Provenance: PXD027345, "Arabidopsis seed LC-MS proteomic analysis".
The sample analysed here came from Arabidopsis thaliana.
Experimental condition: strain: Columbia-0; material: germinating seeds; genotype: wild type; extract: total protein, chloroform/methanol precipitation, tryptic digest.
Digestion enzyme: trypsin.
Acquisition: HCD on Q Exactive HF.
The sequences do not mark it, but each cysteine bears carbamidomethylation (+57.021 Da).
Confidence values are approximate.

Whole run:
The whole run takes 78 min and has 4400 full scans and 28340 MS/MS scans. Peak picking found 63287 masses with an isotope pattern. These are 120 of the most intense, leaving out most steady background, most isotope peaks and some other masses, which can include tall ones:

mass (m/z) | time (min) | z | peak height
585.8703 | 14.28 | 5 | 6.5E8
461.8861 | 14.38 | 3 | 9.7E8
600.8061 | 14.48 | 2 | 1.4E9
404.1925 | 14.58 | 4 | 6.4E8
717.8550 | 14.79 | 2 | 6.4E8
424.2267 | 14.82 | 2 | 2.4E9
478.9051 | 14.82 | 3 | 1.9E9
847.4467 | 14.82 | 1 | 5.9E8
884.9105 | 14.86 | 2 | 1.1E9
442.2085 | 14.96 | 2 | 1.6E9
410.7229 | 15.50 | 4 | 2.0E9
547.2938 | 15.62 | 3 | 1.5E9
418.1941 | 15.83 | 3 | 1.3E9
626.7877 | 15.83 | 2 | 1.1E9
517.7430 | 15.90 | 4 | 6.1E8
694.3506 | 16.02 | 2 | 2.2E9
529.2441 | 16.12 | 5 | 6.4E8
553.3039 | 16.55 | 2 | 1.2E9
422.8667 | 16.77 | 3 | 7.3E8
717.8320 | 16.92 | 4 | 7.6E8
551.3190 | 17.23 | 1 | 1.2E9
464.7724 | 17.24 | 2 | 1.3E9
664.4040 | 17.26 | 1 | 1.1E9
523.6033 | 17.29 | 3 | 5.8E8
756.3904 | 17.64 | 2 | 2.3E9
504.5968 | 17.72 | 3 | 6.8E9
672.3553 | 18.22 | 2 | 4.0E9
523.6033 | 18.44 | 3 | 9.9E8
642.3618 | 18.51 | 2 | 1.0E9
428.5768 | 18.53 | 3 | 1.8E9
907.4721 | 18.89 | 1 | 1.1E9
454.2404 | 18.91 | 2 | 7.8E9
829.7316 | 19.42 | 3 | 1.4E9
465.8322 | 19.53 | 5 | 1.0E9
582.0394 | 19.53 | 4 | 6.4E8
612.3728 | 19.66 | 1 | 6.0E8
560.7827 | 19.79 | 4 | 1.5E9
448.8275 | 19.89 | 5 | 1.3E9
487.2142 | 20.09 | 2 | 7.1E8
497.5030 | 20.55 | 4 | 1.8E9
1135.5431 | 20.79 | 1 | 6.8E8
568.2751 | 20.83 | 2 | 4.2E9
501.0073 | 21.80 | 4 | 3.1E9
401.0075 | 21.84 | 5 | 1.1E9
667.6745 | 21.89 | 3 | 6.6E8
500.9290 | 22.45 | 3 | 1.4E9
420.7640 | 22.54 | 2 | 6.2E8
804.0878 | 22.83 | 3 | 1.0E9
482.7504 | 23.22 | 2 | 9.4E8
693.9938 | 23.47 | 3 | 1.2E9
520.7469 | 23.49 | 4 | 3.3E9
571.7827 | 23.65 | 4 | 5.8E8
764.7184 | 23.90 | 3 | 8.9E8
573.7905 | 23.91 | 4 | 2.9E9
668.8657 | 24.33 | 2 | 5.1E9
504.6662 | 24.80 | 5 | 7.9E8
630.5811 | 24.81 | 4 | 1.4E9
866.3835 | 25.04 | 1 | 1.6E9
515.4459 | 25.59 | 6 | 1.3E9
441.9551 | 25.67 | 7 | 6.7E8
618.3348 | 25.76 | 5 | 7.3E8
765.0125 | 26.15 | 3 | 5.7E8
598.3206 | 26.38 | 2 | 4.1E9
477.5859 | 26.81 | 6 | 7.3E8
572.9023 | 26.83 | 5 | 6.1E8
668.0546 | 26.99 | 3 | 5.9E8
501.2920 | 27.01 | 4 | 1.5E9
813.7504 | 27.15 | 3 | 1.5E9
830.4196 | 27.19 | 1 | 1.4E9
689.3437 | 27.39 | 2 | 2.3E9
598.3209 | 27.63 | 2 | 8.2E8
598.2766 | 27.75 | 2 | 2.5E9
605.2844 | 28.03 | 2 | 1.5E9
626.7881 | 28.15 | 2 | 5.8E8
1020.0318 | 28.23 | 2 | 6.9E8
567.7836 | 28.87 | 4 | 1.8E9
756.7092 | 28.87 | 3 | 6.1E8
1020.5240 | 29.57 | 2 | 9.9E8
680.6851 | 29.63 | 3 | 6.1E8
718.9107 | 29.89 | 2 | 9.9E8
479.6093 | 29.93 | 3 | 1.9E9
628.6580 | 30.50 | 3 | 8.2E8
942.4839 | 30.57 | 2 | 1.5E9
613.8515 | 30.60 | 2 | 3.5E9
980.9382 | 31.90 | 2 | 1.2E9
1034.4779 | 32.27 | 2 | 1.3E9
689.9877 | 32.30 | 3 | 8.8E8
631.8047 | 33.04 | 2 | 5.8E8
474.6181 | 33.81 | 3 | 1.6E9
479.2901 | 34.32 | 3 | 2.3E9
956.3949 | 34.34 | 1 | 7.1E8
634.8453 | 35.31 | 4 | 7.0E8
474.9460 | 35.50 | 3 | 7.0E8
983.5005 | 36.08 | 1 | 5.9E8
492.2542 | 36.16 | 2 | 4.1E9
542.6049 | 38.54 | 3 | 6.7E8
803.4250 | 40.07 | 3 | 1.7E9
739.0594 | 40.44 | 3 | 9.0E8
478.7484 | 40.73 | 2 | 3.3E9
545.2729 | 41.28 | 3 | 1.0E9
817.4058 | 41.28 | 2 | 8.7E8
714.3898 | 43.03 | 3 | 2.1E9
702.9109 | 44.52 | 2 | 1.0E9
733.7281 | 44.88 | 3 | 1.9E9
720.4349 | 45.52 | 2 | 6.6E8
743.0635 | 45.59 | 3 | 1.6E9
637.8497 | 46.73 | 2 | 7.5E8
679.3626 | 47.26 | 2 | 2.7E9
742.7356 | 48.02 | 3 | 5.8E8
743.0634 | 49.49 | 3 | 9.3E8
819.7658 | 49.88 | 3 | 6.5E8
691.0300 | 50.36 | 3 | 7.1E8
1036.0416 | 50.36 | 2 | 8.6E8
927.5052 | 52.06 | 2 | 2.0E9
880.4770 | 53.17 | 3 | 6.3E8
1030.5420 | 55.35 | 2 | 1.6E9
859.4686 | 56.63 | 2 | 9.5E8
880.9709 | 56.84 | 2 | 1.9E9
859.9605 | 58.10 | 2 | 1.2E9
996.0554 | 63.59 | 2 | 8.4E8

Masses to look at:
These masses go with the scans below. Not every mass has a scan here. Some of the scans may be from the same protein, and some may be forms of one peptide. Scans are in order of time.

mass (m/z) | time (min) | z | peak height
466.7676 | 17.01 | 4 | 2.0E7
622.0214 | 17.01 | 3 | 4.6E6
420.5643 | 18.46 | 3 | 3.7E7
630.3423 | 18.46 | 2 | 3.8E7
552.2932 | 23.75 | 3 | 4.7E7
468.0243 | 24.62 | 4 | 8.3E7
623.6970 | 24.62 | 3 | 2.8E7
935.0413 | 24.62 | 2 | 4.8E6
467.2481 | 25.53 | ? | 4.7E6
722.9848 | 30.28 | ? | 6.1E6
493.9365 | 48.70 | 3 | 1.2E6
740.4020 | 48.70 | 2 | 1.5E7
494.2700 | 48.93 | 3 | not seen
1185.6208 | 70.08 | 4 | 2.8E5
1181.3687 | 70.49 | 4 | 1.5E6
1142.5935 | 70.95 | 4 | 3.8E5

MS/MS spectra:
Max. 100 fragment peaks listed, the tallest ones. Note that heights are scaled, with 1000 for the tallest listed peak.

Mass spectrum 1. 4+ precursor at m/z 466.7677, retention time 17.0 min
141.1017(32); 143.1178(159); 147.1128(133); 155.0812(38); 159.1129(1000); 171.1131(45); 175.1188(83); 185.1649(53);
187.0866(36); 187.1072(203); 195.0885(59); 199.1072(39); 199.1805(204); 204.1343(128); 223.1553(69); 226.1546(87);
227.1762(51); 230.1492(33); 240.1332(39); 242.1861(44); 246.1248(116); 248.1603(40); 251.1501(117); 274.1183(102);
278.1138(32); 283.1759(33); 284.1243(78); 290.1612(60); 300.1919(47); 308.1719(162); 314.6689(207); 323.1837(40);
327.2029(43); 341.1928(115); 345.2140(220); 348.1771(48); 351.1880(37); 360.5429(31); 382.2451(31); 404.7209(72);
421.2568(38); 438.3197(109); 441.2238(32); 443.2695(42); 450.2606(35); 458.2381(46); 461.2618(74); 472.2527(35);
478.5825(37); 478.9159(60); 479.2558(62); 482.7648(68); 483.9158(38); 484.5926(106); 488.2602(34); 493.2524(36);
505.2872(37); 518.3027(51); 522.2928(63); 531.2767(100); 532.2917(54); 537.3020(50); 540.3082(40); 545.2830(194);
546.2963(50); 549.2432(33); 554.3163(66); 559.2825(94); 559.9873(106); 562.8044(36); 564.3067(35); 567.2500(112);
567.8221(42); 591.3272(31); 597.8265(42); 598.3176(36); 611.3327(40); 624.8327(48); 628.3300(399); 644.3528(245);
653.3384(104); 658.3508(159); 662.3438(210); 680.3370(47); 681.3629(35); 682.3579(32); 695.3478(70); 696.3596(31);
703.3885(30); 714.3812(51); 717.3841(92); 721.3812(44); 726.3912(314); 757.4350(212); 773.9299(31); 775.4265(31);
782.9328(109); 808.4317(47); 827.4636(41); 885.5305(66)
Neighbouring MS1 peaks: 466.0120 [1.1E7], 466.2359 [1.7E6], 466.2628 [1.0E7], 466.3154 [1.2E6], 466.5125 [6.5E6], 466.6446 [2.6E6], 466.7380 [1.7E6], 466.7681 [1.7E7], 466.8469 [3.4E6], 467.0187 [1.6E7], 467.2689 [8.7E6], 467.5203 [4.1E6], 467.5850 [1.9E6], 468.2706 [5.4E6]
Best candidate: SVLLKEDGHKIVGFHGK
Estimated confidence: 99%
Source protein: Jacalin-related lectin 36 (JAL36, Q9LIF8)
Fragment ions:
| m/z | ion |
|---|---|
| 147.1128 | y1 |
| 159.1129 | a2 |
| 187.1072 | b2 |
| 195.0885 | int(GH) |
| 199.1805 | int(LL-CO) |
| 204.1343 | y2 |
| 227.1762 | int(LL) |
| 242.1861 | int(LK) |
| 300.1919 | b3 |
| 323.1837 | y3-H2O |
| 341.1928 | y3 |
| 360.5429 | y10 3+ |
| 441.2238 | int(VGFH) |
| 443.2695 | y8 2+ |
| 484.5926 | y13 3+ |
| 488.2602 | y4 |
| 522.2928 | y14 3+ |
| 540.3082 | y10 2+ |
| 545.2830 | y5 |
| 554.3163 | b10 2+ |
| 559.9873 | y15 3+ |
| 597.8265 | y11 2+ |
| 644.3528 | y6 |
| 653.3384 | y12-H2O 2+ |
| 662.3438 | y12 2+ |
| 717.3841 | y13-H2O 2+ |
| 726.3912 | y13 2+ |
| 757.4350 | y7 |
| 773.9299 | y14-H2O 2+ |
| 782.9328 | y14 2+ |
| 885.5305 | y8 |

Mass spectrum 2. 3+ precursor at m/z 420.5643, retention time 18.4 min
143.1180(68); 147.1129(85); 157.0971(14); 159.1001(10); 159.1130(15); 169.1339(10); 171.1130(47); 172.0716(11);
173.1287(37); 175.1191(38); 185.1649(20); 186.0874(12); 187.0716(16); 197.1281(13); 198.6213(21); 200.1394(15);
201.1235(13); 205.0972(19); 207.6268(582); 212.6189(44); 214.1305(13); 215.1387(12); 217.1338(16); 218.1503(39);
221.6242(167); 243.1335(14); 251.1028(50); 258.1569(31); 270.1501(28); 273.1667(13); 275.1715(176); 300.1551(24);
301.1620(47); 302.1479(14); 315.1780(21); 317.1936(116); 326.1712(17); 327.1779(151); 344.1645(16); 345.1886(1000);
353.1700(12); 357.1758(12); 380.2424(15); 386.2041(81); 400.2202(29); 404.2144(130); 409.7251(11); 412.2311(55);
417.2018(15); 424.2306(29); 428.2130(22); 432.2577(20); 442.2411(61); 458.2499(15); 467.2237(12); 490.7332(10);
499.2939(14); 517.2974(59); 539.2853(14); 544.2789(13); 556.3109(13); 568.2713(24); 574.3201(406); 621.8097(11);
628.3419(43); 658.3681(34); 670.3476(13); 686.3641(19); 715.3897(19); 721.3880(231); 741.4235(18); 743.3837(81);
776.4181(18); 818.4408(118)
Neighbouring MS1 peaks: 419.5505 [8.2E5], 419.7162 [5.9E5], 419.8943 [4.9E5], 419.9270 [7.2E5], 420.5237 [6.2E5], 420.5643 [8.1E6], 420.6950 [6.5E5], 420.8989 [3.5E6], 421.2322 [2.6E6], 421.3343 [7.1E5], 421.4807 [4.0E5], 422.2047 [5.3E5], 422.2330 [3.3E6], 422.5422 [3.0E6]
Best candidate: RTSPPFGLEGAK
Estimated confidence: 99%
Source protein: Jacalin-related lectin 36 (JAL36, Q9LIF8)
Fragment ions:
| m/z | ion |
|---|---|
| 143.1180 | int(GL-CO) |
| 147.1129 | y1 |
| 171.1130 | int(GL) |
| 187.0716 | int(EG) |
| 200.1394 | y2-H2O |
| 201.1235 | y2-NH3 |
| 205.0972 | int(FG) |
| 212.6189 | b4-H2O 2+ |
| 215.1387 | int(LE-CO) |
| 218.1503 | y2 |
| 221.6242 | b4 2+ |
| 243.1335 | int(LE) |
| 258.1569 | b2 |
| 270.1501 | b5 2+ |
| 275.1715 | y3 |
| 300.1551 | int(GLE) |
| 302.1479 | int(PFG) |
| 317.1936 | a3 |
| 327.1779 | b3-H2O |
| 345.1886 | b3 |
| 357.1758 | int(GLEG) |
| 386.2041 | y4-H2O |
| 404.2144 | y4 |
| 409.7251 | y8 2+ |
| 424.2306 | b4-H2O |
| 442.2411 | b4 |
| 458.2499 | y9 2+ |
| 517.2974 | y5 |
| 544.2789 | int(PFGLE) |
| 556.3109 | y6-H2O |
| 574.3201 | y6 |
| 658.3681 | a6 |
| 686.3641 | b6 |
| 715.3897 | a7 |
| 721.3880 | y7 |
| 743.3837 | b7 |
| 818.4408 | y8 |

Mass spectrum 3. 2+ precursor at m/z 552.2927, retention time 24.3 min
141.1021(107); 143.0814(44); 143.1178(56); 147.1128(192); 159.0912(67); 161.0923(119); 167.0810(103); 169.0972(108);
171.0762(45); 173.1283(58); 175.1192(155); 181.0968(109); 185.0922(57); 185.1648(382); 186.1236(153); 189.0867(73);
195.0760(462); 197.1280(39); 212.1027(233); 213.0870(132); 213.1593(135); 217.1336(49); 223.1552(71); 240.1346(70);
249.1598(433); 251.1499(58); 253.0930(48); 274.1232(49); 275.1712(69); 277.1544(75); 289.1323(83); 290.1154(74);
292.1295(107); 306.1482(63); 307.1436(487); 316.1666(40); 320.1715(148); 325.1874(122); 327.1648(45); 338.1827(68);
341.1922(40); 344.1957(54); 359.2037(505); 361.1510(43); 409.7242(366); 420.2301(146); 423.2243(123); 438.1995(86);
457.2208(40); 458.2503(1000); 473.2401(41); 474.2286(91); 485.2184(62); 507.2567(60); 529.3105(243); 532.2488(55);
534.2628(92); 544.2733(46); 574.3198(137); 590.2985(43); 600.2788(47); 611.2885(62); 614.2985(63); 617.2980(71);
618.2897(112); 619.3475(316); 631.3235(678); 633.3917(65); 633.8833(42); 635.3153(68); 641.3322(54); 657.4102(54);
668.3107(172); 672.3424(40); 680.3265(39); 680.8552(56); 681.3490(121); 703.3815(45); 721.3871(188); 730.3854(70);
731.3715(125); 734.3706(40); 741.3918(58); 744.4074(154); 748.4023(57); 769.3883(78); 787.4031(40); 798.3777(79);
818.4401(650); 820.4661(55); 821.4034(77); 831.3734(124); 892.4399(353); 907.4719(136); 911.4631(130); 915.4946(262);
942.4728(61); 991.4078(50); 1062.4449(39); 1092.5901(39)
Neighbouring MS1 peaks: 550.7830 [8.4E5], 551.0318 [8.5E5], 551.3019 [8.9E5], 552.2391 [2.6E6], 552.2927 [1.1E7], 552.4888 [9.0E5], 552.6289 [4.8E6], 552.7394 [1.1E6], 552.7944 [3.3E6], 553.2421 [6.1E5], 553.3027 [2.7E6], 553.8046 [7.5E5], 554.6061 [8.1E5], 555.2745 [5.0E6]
Compared with scan 2, the neutral mass is about 156.10 Da lighter. The peaks in common include scan 2's y1, y3, y6, y7, y8, y8 2+ and y9 2+. Moved by the same mass: scan 2's b3 to 189.0867 (b2 here).
Best candidate: TSPPFGLEGAK
Estimated confidence: 98%
Source protein: Jacalin-related lectin 36 (JAL36, Q9LIF8)
Fragment ions:
| m/z | ion |
|---|---|
| 147.1128 | y1 |
| 161.0923 | a2 |
| 171.0762 | b2-H2O |
| 189.0867 | b2 |
| 275.1712 | y3 |
| 409.7242 | y8 2+ |
| 458.2503 | y9 2+ |
| 544.2733 | int(PFGLE) |
| 574.3198 | y6 |
| 641.3322 | int(PPFGLE) |
| 703.3815 | y7-H2O |
| 721.3871 | y7 |
| 818.4401 | y8 |
| 915.4946 | y9 |

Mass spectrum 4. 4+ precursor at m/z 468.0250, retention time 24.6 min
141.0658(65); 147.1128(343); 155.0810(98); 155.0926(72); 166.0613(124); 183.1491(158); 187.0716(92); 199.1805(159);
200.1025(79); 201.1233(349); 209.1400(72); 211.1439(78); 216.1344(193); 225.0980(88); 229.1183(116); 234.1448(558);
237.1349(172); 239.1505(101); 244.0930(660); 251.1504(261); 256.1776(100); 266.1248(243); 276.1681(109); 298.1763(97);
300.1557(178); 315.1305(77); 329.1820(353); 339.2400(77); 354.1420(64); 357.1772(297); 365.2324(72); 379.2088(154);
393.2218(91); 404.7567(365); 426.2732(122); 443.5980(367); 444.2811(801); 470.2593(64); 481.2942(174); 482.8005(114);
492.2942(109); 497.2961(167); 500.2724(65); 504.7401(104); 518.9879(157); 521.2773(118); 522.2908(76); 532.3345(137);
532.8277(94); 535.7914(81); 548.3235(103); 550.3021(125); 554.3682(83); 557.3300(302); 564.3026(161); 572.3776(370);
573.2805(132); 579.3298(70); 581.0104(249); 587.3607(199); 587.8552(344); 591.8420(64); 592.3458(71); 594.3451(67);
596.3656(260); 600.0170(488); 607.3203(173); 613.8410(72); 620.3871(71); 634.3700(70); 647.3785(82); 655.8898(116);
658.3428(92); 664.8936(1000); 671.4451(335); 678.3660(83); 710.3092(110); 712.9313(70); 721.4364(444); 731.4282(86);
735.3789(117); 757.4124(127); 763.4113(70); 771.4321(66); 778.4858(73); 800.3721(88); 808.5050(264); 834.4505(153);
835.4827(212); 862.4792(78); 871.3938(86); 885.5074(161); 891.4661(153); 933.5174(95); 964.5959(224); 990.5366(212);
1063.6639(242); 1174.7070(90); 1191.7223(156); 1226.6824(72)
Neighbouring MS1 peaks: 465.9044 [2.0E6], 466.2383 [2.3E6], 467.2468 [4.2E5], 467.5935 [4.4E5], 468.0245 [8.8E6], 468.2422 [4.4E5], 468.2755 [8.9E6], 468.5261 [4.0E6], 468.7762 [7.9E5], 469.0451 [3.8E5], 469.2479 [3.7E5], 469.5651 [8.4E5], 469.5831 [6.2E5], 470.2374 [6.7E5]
Best candidate: AGADIIHQVGVHVKPISK
Estimated confidence: 99%
Source protein: Jacalin-related lectin 36 (JAL36, Q9LIF8)
Fragment ions:
| m/z | ion |
|---|---|
| 147.1128 | y1 |
| 183.1491 | int(PI-CO) |
| 187.0716 | int(AD) |
| 200.1025 | b3 |
| 201.1233 | int(IS) |
| 209.1400 | int(VH-CO) |
| 211.1439 | int(PI) |
| 216.1344 | y2-H2O |
| 229.1183 | int(DI) |
| 234.1448 | y2 |
| 237.1349 | int(VH) |
| 244.0930 | int(GAD) |
| 251.1504 | int(IH) |
| 266.1248 | int(HQ) |
| 298.1763 | int(PIS) |
| 300.1557 | int(ADI) |
| 315.1305 | b4 |
| 339.2400 | int(KPI) |
| 357.1772 | int(GADI) |
| 365.2324 | int(HVK) |
| 379.2088 | int(IHQ) |
| 393.2218 | int(VGVH) |
| 404.7567 | y7 2+ |
| 426.2732 | y4-H2O |
| 443.5980 | y12 3+ |
| 444.2811 | y4 |
| 481.2942 | y13 3+ |
| 482.8005 | y9 2+ |
| 492.2942 | int(IIHQ) |
| 518.9879 | y14 3+ |
| 522.2908 | b11-H2O 2+ |
| 532.3345 | y10 2+ |
| 554.3682 | y5-H2O |
| 557.3300 | y15 3+ |
| 572.3776 | y5 |
| 581.0104 | y16 3+ |
| 587.3607 | y11-H2O 2+ |
| 587.8552 | y11-NH3 2+ |
| 596.3656 | y11 2+ |
| 600.0170 | y17 3+ |
| 655.8898 | y12-H2O 2+ |
| 664.8936 | y12 2+ |
| 671.4451 | y6 |
| 721.4364 | y13 2+ |
| 808.5050 | y7 |
| 964.5959 | y9 |
| 1063.6639 | y10 |
| 1191.7223 | y11 |

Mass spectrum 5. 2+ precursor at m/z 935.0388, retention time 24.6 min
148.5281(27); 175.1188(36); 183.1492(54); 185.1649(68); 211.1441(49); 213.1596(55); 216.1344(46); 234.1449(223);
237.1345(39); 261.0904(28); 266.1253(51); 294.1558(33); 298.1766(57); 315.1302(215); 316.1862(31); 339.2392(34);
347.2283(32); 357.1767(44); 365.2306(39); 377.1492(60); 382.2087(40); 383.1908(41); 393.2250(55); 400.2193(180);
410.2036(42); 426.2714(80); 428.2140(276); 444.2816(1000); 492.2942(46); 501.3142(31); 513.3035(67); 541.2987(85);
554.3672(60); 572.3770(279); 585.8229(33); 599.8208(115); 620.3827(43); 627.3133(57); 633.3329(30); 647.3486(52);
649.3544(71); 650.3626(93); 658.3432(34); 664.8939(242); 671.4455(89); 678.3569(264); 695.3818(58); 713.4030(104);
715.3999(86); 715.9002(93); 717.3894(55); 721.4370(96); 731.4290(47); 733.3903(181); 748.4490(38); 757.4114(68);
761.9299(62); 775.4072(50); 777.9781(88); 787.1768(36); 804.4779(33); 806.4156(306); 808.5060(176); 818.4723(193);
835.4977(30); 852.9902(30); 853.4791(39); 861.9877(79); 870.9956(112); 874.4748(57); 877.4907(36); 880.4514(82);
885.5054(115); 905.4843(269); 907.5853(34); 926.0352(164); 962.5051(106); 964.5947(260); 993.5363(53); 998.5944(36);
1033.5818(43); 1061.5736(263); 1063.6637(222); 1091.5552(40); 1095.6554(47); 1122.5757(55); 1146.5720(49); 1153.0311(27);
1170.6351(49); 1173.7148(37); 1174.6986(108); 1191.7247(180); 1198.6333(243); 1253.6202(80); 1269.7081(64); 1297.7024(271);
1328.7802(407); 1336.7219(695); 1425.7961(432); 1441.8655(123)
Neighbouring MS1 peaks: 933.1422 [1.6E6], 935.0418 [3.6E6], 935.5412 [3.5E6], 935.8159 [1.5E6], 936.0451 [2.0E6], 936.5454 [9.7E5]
The same neutral mass as scan 4, at another charge and at about the same time. The peaks in common include that scan's y5, y6, y7, y9, y10, y11, y12 2+ and y13 2+.
Best candidate: AGADIIHQVGVHVKPISK
Estimated confidence: 99%
Source protein: Jacalin-related lectin 36 (JAL36, Q9LIF8)
Fragment ions:
| m/z | ion |
|---|---|
| 183.1492 | int(PI-CO) |
| 211.1441 | int(PI) |
| 216.1344 | y2-H2O |
| 234.1449 | y2 |
| 237.1345 | int(VH) |
| 266.1253 | int(HQ) |
| 294.1558 | int(GVH) |
| 298.1766 | int(PIS) |
| 315.1302 | b4 |
| 339.2392 | int(KPI) |
| 347.2283 | y3 |
| 357.1767 | int(GADI) |
| 365.2306 | int(HVK) |
| 393.2250 | int(VGVH) |
| 400.2193 | a5 |
| 410.2036 | b5-H2O |
| 426.2714 | y4-H2O |
| 428.2140 | b5 |
| 444.2816 | y4 |
| 492.2942 | int(IIHQ) |
| 513.3035 | a6 |
| 541.2987 | b6 |
| 554.3672 | y5-H2O |
| 572.3770 | y5 |
| 599.8208 | b12 2+ |
| 649.3544 | b13 2+ |
| 650.3626 | a7 |
| 664.8939 | y12 2+ |
| 671.4455 | y6 |
| 678.3569 | b7 |
| 713.4030 | b14 2+ |
| 721.4370 | y13 2+ |
| 761.9299 | b15 2+ |
| 777.9781 | y14 2+ |
| 806.4156 | b8 |
| 808.5060 | y7 |
| 818.4723 | b16 2+ |
| 835.4977 | y15 2+ |
| 853.4791 | b17-NH3 2+ |
| 861.9877 | b17 2+ |
| 877.4907 | a9 |
| 905.4843 | b9 |
| 926.0352 | prec-H2O 2+ |
| 962.5051 | b10 |
| 964.5947 | y9 |
| 1033.5818 | a11 |
| 1061.5736 | b11 |
| 1063.6637 | y10 |
| 1170.6351 | a12 |
| 1173.7148 | y11-H2O |
| 1174.6986 | y11-NH3 |
| 1191.7247 | y11 |
| 1198.6333 | b12 |
| 1269.7081 | a13 |
| 1297.7024 | b13 |
| 1328.7802 | y12 |
| 1425.7961 | b14 |
| 1441.8655 | y13 |

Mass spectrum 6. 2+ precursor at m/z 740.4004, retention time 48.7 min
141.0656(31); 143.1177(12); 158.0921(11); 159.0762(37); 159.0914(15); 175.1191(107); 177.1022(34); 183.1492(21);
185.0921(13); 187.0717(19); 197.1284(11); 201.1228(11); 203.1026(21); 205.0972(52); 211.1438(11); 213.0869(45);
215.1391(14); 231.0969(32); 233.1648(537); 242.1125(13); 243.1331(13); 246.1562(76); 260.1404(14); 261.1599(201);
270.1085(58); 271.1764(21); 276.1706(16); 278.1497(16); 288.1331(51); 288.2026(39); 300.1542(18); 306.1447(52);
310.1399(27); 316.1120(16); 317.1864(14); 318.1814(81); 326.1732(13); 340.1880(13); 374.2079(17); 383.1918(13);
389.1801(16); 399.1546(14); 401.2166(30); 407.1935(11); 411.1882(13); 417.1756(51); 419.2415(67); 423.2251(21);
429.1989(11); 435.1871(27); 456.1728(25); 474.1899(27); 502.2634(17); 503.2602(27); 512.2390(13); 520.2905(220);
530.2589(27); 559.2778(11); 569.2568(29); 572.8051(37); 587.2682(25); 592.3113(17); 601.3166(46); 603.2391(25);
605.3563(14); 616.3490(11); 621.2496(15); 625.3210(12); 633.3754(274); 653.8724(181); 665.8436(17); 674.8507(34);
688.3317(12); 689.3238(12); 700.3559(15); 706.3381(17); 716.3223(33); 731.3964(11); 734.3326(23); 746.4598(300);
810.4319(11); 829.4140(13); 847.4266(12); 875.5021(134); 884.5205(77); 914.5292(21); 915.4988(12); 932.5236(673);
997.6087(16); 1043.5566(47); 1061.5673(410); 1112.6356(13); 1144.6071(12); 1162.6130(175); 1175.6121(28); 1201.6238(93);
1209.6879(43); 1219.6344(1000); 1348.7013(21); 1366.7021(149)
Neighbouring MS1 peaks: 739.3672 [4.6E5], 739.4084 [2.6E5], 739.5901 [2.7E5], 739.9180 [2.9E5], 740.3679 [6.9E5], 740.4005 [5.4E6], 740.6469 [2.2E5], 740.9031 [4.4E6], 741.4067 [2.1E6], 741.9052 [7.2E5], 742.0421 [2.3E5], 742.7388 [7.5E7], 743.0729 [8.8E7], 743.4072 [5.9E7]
Best candidate: IFGTEGEIITMLR
Estimated confidence: 99%
Source protein: Jacalin-related lectin 36 (JAL36, Q9LIF8)
Fragment ions:
| m/z | ion |
|---|---|
| 141.0656 | int(GT-H2O) |
| 158.0921 | y1-NH3 |
| 159.0762 | int(GT) |
| 175.1191 | y1 |
| 177.1022 | int(FG-CO) |
| 187.0717 | int(EG) |
| 197.1284 | int(IT-H2O) |
| 203.1026 | int(TE-CO) |
| 205.0972 | int(FG) |
| 213.0869 | int(TE-H2O) |
| 215.1391 | int(IT) |
| 231.0969 | int(TE) |
| 233.1648 | a2 |
| 243.1331 | int(EI) |
| 261.1599 | b2 |
| 271.1764 | y2-NH3 |
| 288.1331 | int(FGT-H2O) |
| 288.2026 | y2 |
| 300.1542 | int(GEI) |
| 306.1447 | int(FGT) |
| 316.1120 | int(EGE) |
| 318.1814 | b3 |
| 401.2166 | b4-H2O |
| 419.2415 | y3 |
| 429.1989 | int(EGEI) |
| 435.1871 | int(FGTE) |
| 503.2602 | y4-NH3 |
| 520.2905 | y4 |
| 530.2589 | b5-H2O |
| 572.8051 | y10-H2O 2+ |
| 601.3166 | y11-H2O 2+ |
| 616.3490 | y5-NH3 |
| 633.3754 | y5 |
| 674.8507 | y12-H2O 2+ |
| 706.3381 | a7 |
| 716.3223 | b7-H2O |
| 731.3964 | prec-H2O 2+ |
| 734.3326 | b7 |
| 746.4598 | y6 |
| 829.4140 | b8-H2O |
| 847.4266 | b8 |
| 875.5021 | y7 |
| 915.4988 | y8-NH3 |
| 932.5236 | y8 |
| 1144.6071 | y10-H2O |
| 1162.6130 | y10 |
| 1201.6238 | y11-H2O |
| 1219.6344 | y11 |
| 1348.7013 | y12-H2O |
| 1366.7021 | y12 |

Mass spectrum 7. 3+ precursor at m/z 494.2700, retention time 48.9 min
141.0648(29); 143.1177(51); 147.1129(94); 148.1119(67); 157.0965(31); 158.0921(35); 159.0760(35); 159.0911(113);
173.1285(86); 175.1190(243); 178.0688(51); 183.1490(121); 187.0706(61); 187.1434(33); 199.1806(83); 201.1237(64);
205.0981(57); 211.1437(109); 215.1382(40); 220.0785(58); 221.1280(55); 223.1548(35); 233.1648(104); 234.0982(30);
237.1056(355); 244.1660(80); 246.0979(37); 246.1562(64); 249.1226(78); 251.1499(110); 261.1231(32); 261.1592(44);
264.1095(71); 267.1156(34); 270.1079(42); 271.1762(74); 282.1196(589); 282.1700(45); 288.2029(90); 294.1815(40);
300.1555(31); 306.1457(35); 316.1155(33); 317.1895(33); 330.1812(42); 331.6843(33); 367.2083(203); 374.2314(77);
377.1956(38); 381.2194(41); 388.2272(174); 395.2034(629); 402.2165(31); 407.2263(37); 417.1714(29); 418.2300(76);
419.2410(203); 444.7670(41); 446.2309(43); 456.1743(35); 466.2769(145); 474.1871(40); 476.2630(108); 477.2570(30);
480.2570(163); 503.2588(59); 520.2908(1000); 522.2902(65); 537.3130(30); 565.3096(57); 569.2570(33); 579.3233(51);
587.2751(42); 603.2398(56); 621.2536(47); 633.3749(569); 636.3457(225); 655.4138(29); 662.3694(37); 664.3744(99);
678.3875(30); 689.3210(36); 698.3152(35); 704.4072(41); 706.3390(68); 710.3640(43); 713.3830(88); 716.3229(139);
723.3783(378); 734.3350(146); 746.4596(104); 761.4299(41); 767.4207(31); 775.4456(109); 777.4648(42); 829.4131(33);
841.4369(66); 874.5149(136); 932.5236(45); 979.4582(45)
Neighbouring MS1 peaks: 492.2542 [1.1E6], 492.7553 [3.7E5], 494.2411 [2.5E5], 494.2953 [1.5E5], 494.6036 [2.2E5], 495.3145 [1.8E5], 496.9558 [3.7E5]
Best candidate: IFGTEGEIITMLR at M+1
Estimated confidence: 99%
Source protein: Jacalin-related lectin 36 (JAL36, Q9LIF8)
Fragment ions:
| m/z | ion |
|---|---|
| 158.0921 | y1-NH3 |
| 175.1190 | y1 |
| 233.1648 | a2 |
| 261.1592 | b2 |
| 271.1762 | y2-NH3 |
| 288.2029 | y2 |
| 300.1555 | int(GEI) |
| 306.1457 | int(FGT) |
| 316.1155 | int(EGE) |
| 317.1895 | y5 2+ |
| 402.2165 | y3-NH3 |
| 419.2410 | y3 |
| 503.2588 | y4-NH3 |
| 520.2908 | y4 |
| 633.3749 | y5 |
| 706.3390 | a7 |
| 716.3229 | b7-H2O |
| 734.3350 | b7 |
| 746.4596 | y6 |
| 829.4131 | b8-H2O |
| 932.5236 | y8 |

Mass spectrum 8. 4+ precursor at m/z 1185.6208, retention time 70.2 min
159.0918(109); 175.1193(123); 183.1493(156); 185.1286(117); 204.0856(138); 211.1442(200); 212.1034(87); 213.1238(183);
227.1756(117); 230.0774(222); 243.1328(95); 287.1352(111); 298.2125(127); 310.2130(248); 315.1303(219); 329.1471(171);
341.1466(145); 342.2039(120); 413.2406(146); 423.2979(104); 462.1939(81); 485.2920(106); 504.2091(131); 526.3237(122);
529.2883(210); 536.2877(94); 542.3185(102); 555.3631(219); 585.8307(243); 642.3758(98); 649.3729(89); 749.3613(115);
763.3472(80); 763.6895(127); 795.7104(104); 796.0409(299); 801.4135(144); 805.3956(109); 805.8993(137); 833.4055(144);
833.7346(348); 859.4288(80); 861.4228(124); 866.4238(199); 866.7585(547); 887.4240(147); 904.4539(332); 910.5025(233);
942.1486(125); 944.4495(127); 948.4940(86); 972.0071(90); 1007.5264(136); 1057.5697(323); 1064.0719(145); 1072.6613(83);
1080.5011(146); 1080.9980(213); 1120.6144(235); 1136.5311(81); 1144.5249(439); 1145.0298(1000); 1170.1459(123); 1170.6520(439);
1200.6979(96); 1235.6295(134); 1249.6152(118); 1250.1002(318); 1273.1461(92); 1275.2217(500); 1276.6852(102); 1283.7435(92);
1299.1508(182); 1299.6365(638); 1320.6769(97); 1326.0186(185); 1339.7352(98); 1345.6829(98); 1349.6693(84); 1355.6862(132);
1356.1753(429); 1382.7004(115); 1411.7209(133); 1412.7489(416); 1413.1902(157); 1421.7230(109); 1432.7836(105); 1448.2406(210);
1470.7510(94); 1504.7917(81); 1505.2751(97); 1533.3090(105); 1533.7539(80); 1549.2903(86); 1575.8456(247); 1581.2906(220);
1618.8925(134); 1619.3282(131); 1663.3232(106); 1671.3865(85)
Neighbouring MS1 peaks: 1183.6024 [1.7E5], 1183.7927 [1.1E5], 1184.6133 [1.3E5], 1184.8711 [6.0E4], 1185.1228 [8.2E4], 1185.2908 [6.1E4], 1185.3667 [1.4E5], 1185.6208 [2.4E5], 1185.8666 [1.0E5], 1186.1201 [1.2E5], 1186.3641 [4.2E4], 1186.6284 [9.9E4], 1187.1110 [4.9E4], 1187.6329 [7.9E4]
Best candidate: RTLLAPEEFLLEYPNEYITSVELNYDKIFGTEGEIITM[Oxidation]LR at M+3
Estimated confidence: 80%
Could also be: RTLLAPEEFLLEYPN[Deamidated]EYITSVELNYDKIFGTEGEIITM[Oxidation]LR at M+2, probability 5%
A deamidated peptide is hard to tell from a heavier isotope of the unmodified one.
Source protein: Jacalin-related lectin 36 (JAL36, Q9LIF8)
Fragment ions (first sequence):
| m/z | ion |
|---|---|
| 175.1193 | y1 |
| 529.2883 | b9 2+ |
| 536.2877 | y4 |
| 555.3631 | b5 |
| 585.8307 | b10 2+ |
| 642.3758 | b11 2+ |
| 649.3729 | y5 |
| 910.5025 | b8 |
| 1057.5697 | b9 |
| 1170.6520 | b10 |
| 1235.6295 | y11 |
| 1273.1461 | y22 2+ |
| 1283.7435 | b11 |
| 1320.6769 | y23-H2O 2+ |
| 1382.7004 | y12 |
| 1549.2903 | y27-CH4SO 2+ |
| 1575.8456 | b13 |
| 1581.2906 | y27 2+ |

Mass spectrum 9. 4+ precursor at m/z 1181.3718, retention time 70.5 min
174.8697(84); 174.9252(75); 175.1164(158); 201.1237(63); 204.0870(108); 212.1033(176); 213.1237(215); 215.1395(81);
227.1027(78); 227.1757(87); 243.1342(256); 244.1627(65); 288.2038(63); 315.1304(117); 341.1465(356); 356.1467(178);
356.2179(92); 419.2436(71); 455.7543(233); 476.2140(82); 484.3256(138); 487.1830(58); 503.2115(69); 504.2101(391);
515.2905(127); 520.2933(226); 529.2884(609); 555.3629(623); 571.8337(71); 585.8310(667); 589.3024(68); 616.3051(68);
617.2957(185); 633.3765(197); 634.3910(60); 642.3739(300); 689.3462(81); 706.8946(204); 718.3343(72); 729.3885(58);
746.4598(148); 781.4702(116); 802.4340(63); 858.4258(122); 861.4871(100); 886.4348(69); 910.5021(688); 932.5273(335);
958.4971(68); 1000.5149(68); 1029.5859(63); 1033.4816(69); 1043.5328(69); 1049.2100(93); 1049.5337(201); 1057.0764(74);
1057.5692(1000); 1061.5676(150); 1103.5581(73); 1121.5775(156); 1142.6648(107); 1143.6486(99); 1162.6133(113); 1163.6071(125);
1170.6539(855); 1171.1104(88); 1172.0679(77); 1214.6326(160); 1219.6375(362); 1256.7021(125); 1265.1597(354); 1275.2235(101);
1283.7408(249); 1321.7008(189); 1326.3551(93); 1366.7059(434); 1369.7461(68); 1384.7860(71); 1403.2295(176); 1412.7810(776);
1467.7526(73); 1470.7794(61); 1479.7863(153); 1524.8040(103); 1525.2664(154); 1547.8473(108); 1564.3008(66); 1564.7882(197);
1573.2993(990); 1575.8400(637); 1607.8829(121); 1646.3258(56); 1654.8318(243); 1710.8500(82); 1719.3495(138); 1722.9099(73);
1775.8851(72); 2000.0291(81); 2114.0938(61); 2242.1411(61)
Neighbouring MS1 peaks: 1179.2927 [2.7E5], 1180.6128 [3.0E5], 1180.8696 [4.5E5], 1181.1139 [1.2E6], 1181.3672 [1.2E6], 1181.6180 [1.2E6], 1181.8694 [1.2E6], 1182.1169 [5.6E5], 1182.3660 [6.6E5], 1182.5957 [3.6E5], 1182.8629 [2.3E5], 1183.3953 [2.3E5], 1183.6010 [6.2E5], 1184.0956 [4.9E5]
Best candidate: RTLLAPEEFLLEYPNEYITSVELNYDKIFGTEGEIITMLR at M+2
Estimated confidence: 99%
Source protein: Jacalin-related lectin 36 (JAL36, Q9LIF8)
Fragment ions:
| m/z | ion |
|---|---|
| 175.1164 | y1 |
| 212.1033 | int(PN) |
| 215.1395 | int(TL) |
| 227.1027 | int(PE) |
| 227.1757 | int(LL) |
| 243.1342 | int(LE) |
| 288.2038 | y2 |
| 341.1465 | int(PNE) |
| 356.1467 | int(PEE) |
| 356.2179 | int(LLE) |
| 419.2436 | y3 |
| 455.7543 | b8 2+ |
| 484.3256 | b4 |
| 503.2115 | int(PEEF) |
| 504.2101 | int(EYPN) |
| 520.2933 | y4 |
| 529.2884 | b9 2+ |
| 555.3629 | b5 |
| 585.8310 | b10 2+ |
| 617.2957 | int(PNEYI) |
| 633.3765 | y5 |
| 642.3739 | b11 2+ |
| 706.8946 | b12 2+ |
| 729.3885 | int(PEEFLL) |
| 746.4598 | y6 |
| 910.5021 | b8 |
| 932.5273 | y8 |
| 958.4971 | b16 2+ |
| 1000.5149 | y17 2+ |
| 1049.2100 | y27 3+ |
| 1057.5692 | b9 |
| 1061.5676 | y9 |
| 1103.5581 | y28 3+ |
| 1121.5775 | y19 2+ |
| 1142.6648 | a10 |
| 1162.6133 | y10 |
| 1163.6071 | y10 13C |
| 1170.6539 | b10 |
| 1171.1104 | y20 2+ |
| 1214.6326 | y21 2+ |
| 1219.6375 | y11 |
| 1265.1597 | y22 2+ |
| 1283.7408 | b11 |
| 1321.7008 | y23 2+ |
| 1366.7059 | y12 |
| 1384.7860 | a12 |
| 1403.2295 | y24 2+ |
| 1412.7810 | b12 |
| 1467.7526 | y25 2+ |
| 1479.7863 | y13 |
| 1547.8473 | a13 |
| 1564.3008 | y27-H2O 2+ |
| 1564.7882 | y27-NH3 2+ |
| 1573.2993 | y27 2+ |
| 1575.8400 | b13 |
| 1607.8829 | y14 |
| 1646.3258 | y28-NH3 2+ |
| 1654.8318 | y28 2+ |
| 1710.8500 | y29-NH3 2+ |
| 1719.3495 | y29 2+ |
| 1722.9099 | y15 |
| 1775.8851 | y30 2+ |
| 2000.0291 | y17 |
| 2242.1411 | y19 |

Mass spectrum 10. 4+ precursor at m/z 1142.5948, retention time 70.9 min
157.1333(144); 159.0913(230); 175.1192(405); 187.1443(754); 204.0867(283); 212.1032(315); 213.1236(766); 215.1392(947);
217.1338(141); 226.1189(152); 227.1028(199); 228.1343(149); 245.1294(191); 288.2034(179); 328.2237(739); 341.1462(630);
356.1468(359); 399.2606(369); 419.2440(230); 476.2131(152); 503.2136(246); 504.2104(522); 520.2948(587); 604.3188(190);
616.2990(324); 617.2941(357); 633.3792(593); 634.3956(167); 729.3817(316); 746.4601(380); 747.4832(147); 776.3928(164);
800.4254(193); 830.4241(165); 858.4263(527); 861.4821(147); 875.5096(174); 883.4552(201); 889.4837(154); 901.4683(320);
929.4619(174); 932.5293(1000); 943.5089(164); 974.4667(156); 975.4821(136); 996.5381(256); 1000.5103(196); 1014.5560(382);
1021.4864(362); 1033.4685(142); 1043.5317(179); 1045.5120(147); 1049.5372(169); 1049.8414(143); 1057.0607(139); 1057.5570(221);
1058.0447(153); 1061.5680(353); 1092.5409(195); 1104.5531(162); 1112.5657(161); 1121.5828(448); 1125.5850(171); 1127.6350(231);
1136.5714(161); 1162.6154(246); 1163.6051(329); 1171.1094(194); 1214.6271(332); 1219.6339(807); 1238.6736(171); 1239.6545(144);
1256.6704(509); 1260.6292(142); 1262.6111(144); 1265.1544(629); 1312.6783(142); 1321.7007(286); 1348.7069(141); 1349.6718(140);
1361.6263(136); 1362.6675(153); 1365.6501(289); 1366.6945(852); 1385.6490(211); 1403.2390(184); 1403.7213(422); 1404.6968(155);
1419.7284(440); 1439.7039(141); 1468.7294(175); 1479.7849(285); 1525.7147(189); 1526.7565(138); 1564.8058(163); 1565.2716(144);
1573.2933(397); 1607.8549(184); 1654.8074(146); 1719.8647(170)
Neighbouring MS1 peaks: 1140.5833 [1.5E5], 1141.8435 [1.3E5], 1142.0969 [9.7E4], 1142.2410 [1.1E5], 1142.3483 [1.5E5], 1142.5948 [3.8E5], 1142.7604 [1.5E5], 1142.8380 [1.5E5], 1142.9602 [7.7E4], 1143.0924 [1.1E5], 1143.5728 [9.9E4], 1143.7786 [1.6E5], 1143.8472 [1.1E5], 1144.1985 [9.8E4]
Best candidate: TLLAPEEFLLEYPNEYITSVELNYDKIFGTEGEIITMLR at M+3
Estimated confidence: 98%
Source protein: Jacalin-related lectin 36 (JAL36, Q9LIF8)
Fragment ions:
| m/z | ion |
|---|---|
| 175.1192 | y1 |
| 187.1443 | a2 |
| 212.1032 | int(PN) |
| 215.1392 | b2 |
| 227.1028 | int(PE) |
| 228.1343 | int(LN) |
| 288.2034 | y2 |
| 328.2237 | b3 |
| 341.1462 | int(PNE) |
| 356.1468 | int(PEE) |
| 399.2606 | b4 |
| 419.2440 | y3 |
| 503.2136 | int(PEEF) |
| 504.2104 | int(EYPN) |
| 520.2948 | y4 |
| 616.2990 | int(PEEFL) |
| 617.2941 | int(PNEYI) |
| 633.3792 | y5 |
| 729.3817 | int(PEEFLL) |
| 746.4601 | y6 |
| 875.5096 | y7 |
| 883.4552 | b8-H2O |
| 901.4683 | b8 |
| 932.5293 | y8 |
| 943.5089 | y16 2+ |
| 996.5381 | b9-H2O |
| 1000.5103 | y17 2+ |
| 1014.5560 | b9 |
| 1057.0607 | y18 2+ |
| 1057.5570 | y18 2+ 13C |
| 1061.5680 | y9 |
| 1112.5657 | y19-H2O 2+ |
| 1121.5828 | y19 2+ |
| 1127.6350 | b10 |
| 1162.6154 | y10 |
| 1171.1094 | y20 2+ |
| 1214.6271 | y21 2+ |
| 1219.6339 | y11 |
| 1238.6736 | b11-H2O |
| 1256.6704 | b11 |
| 1265.1544 | y22 2+ |
| 1312.6783 | y23-H2O 2+ |
| 1321.7007 | y23 2+ |
| 1348.7069 | y12-H2O |
| 1349.6718 | y12-NH3 |
| 1366.6945 | y12 |
| 1403.2390 | y24 2+ |
| 1419.7284 | b12 |
| 1479.7849 | y13 |
| 1564.8058 | y27-NH3 2+ |
| 1573.2933 | y27 2+ |
| 1654.8074 | y28 2+ |

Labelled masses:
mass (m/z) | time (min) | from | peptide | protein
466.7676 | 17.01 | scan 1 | SVLLKEDGHKIVGFHGK | JAL36
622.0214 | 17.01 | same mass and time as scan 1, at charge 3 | SVLLKEDGHKIVGFHGK | JAL36
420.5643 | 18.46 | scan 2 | RTSPPFGLEGAK | JAL36
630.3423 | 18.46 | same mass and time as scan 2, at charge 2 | RTSPPFGLEGAK | JAL36
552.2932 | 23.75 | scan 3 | TSPPFGLEGAK | JAL36
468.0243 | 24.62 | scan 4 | AGADIIHQVGVHVKPISK | JAL36
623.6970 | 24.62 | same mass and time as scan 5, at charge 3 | AGADIIHQVGVHVKPISK | JAL36
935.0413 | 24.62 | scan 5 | AGADIIHQVGVHVKPISK | JAL36
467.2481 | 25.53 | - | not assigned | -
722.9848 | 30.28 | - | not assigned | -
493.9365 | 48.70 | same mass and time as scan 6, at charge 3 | IFGTEGEIITMLR | JAL36
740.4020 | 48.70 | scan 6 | IFGTEGEIITMLR | JAL36
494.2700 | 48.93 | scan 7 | IFGTEGEIITMLR at M+1 | JAL36
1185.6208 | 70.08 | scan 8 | RTLLAPEEFLLEYPNEYITSVELNYDKIFGTEGEIITM[Oxidation]LR at M+3 (uncertain) | JAL36
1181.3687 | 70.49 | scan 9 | RTLLAPEEFLLEYPNEYITSVELNYDKIFGTEGEIITMLR at M+2 | JAL36
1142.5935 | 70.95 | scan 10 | TLLAPEEFLLEYPNEYITSVELNYDKIFGTEGEIITMLR at M+3 | JAL36

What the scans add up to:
- Scans 1, 2, 3, 4, 5, 6, 7, 8, 9 and 10: 7 peptides of Jacalin-related lectin 36 (JAL36, Q9LIF8). These scans cover residues 369-408 and 414-460 of its 460 residues.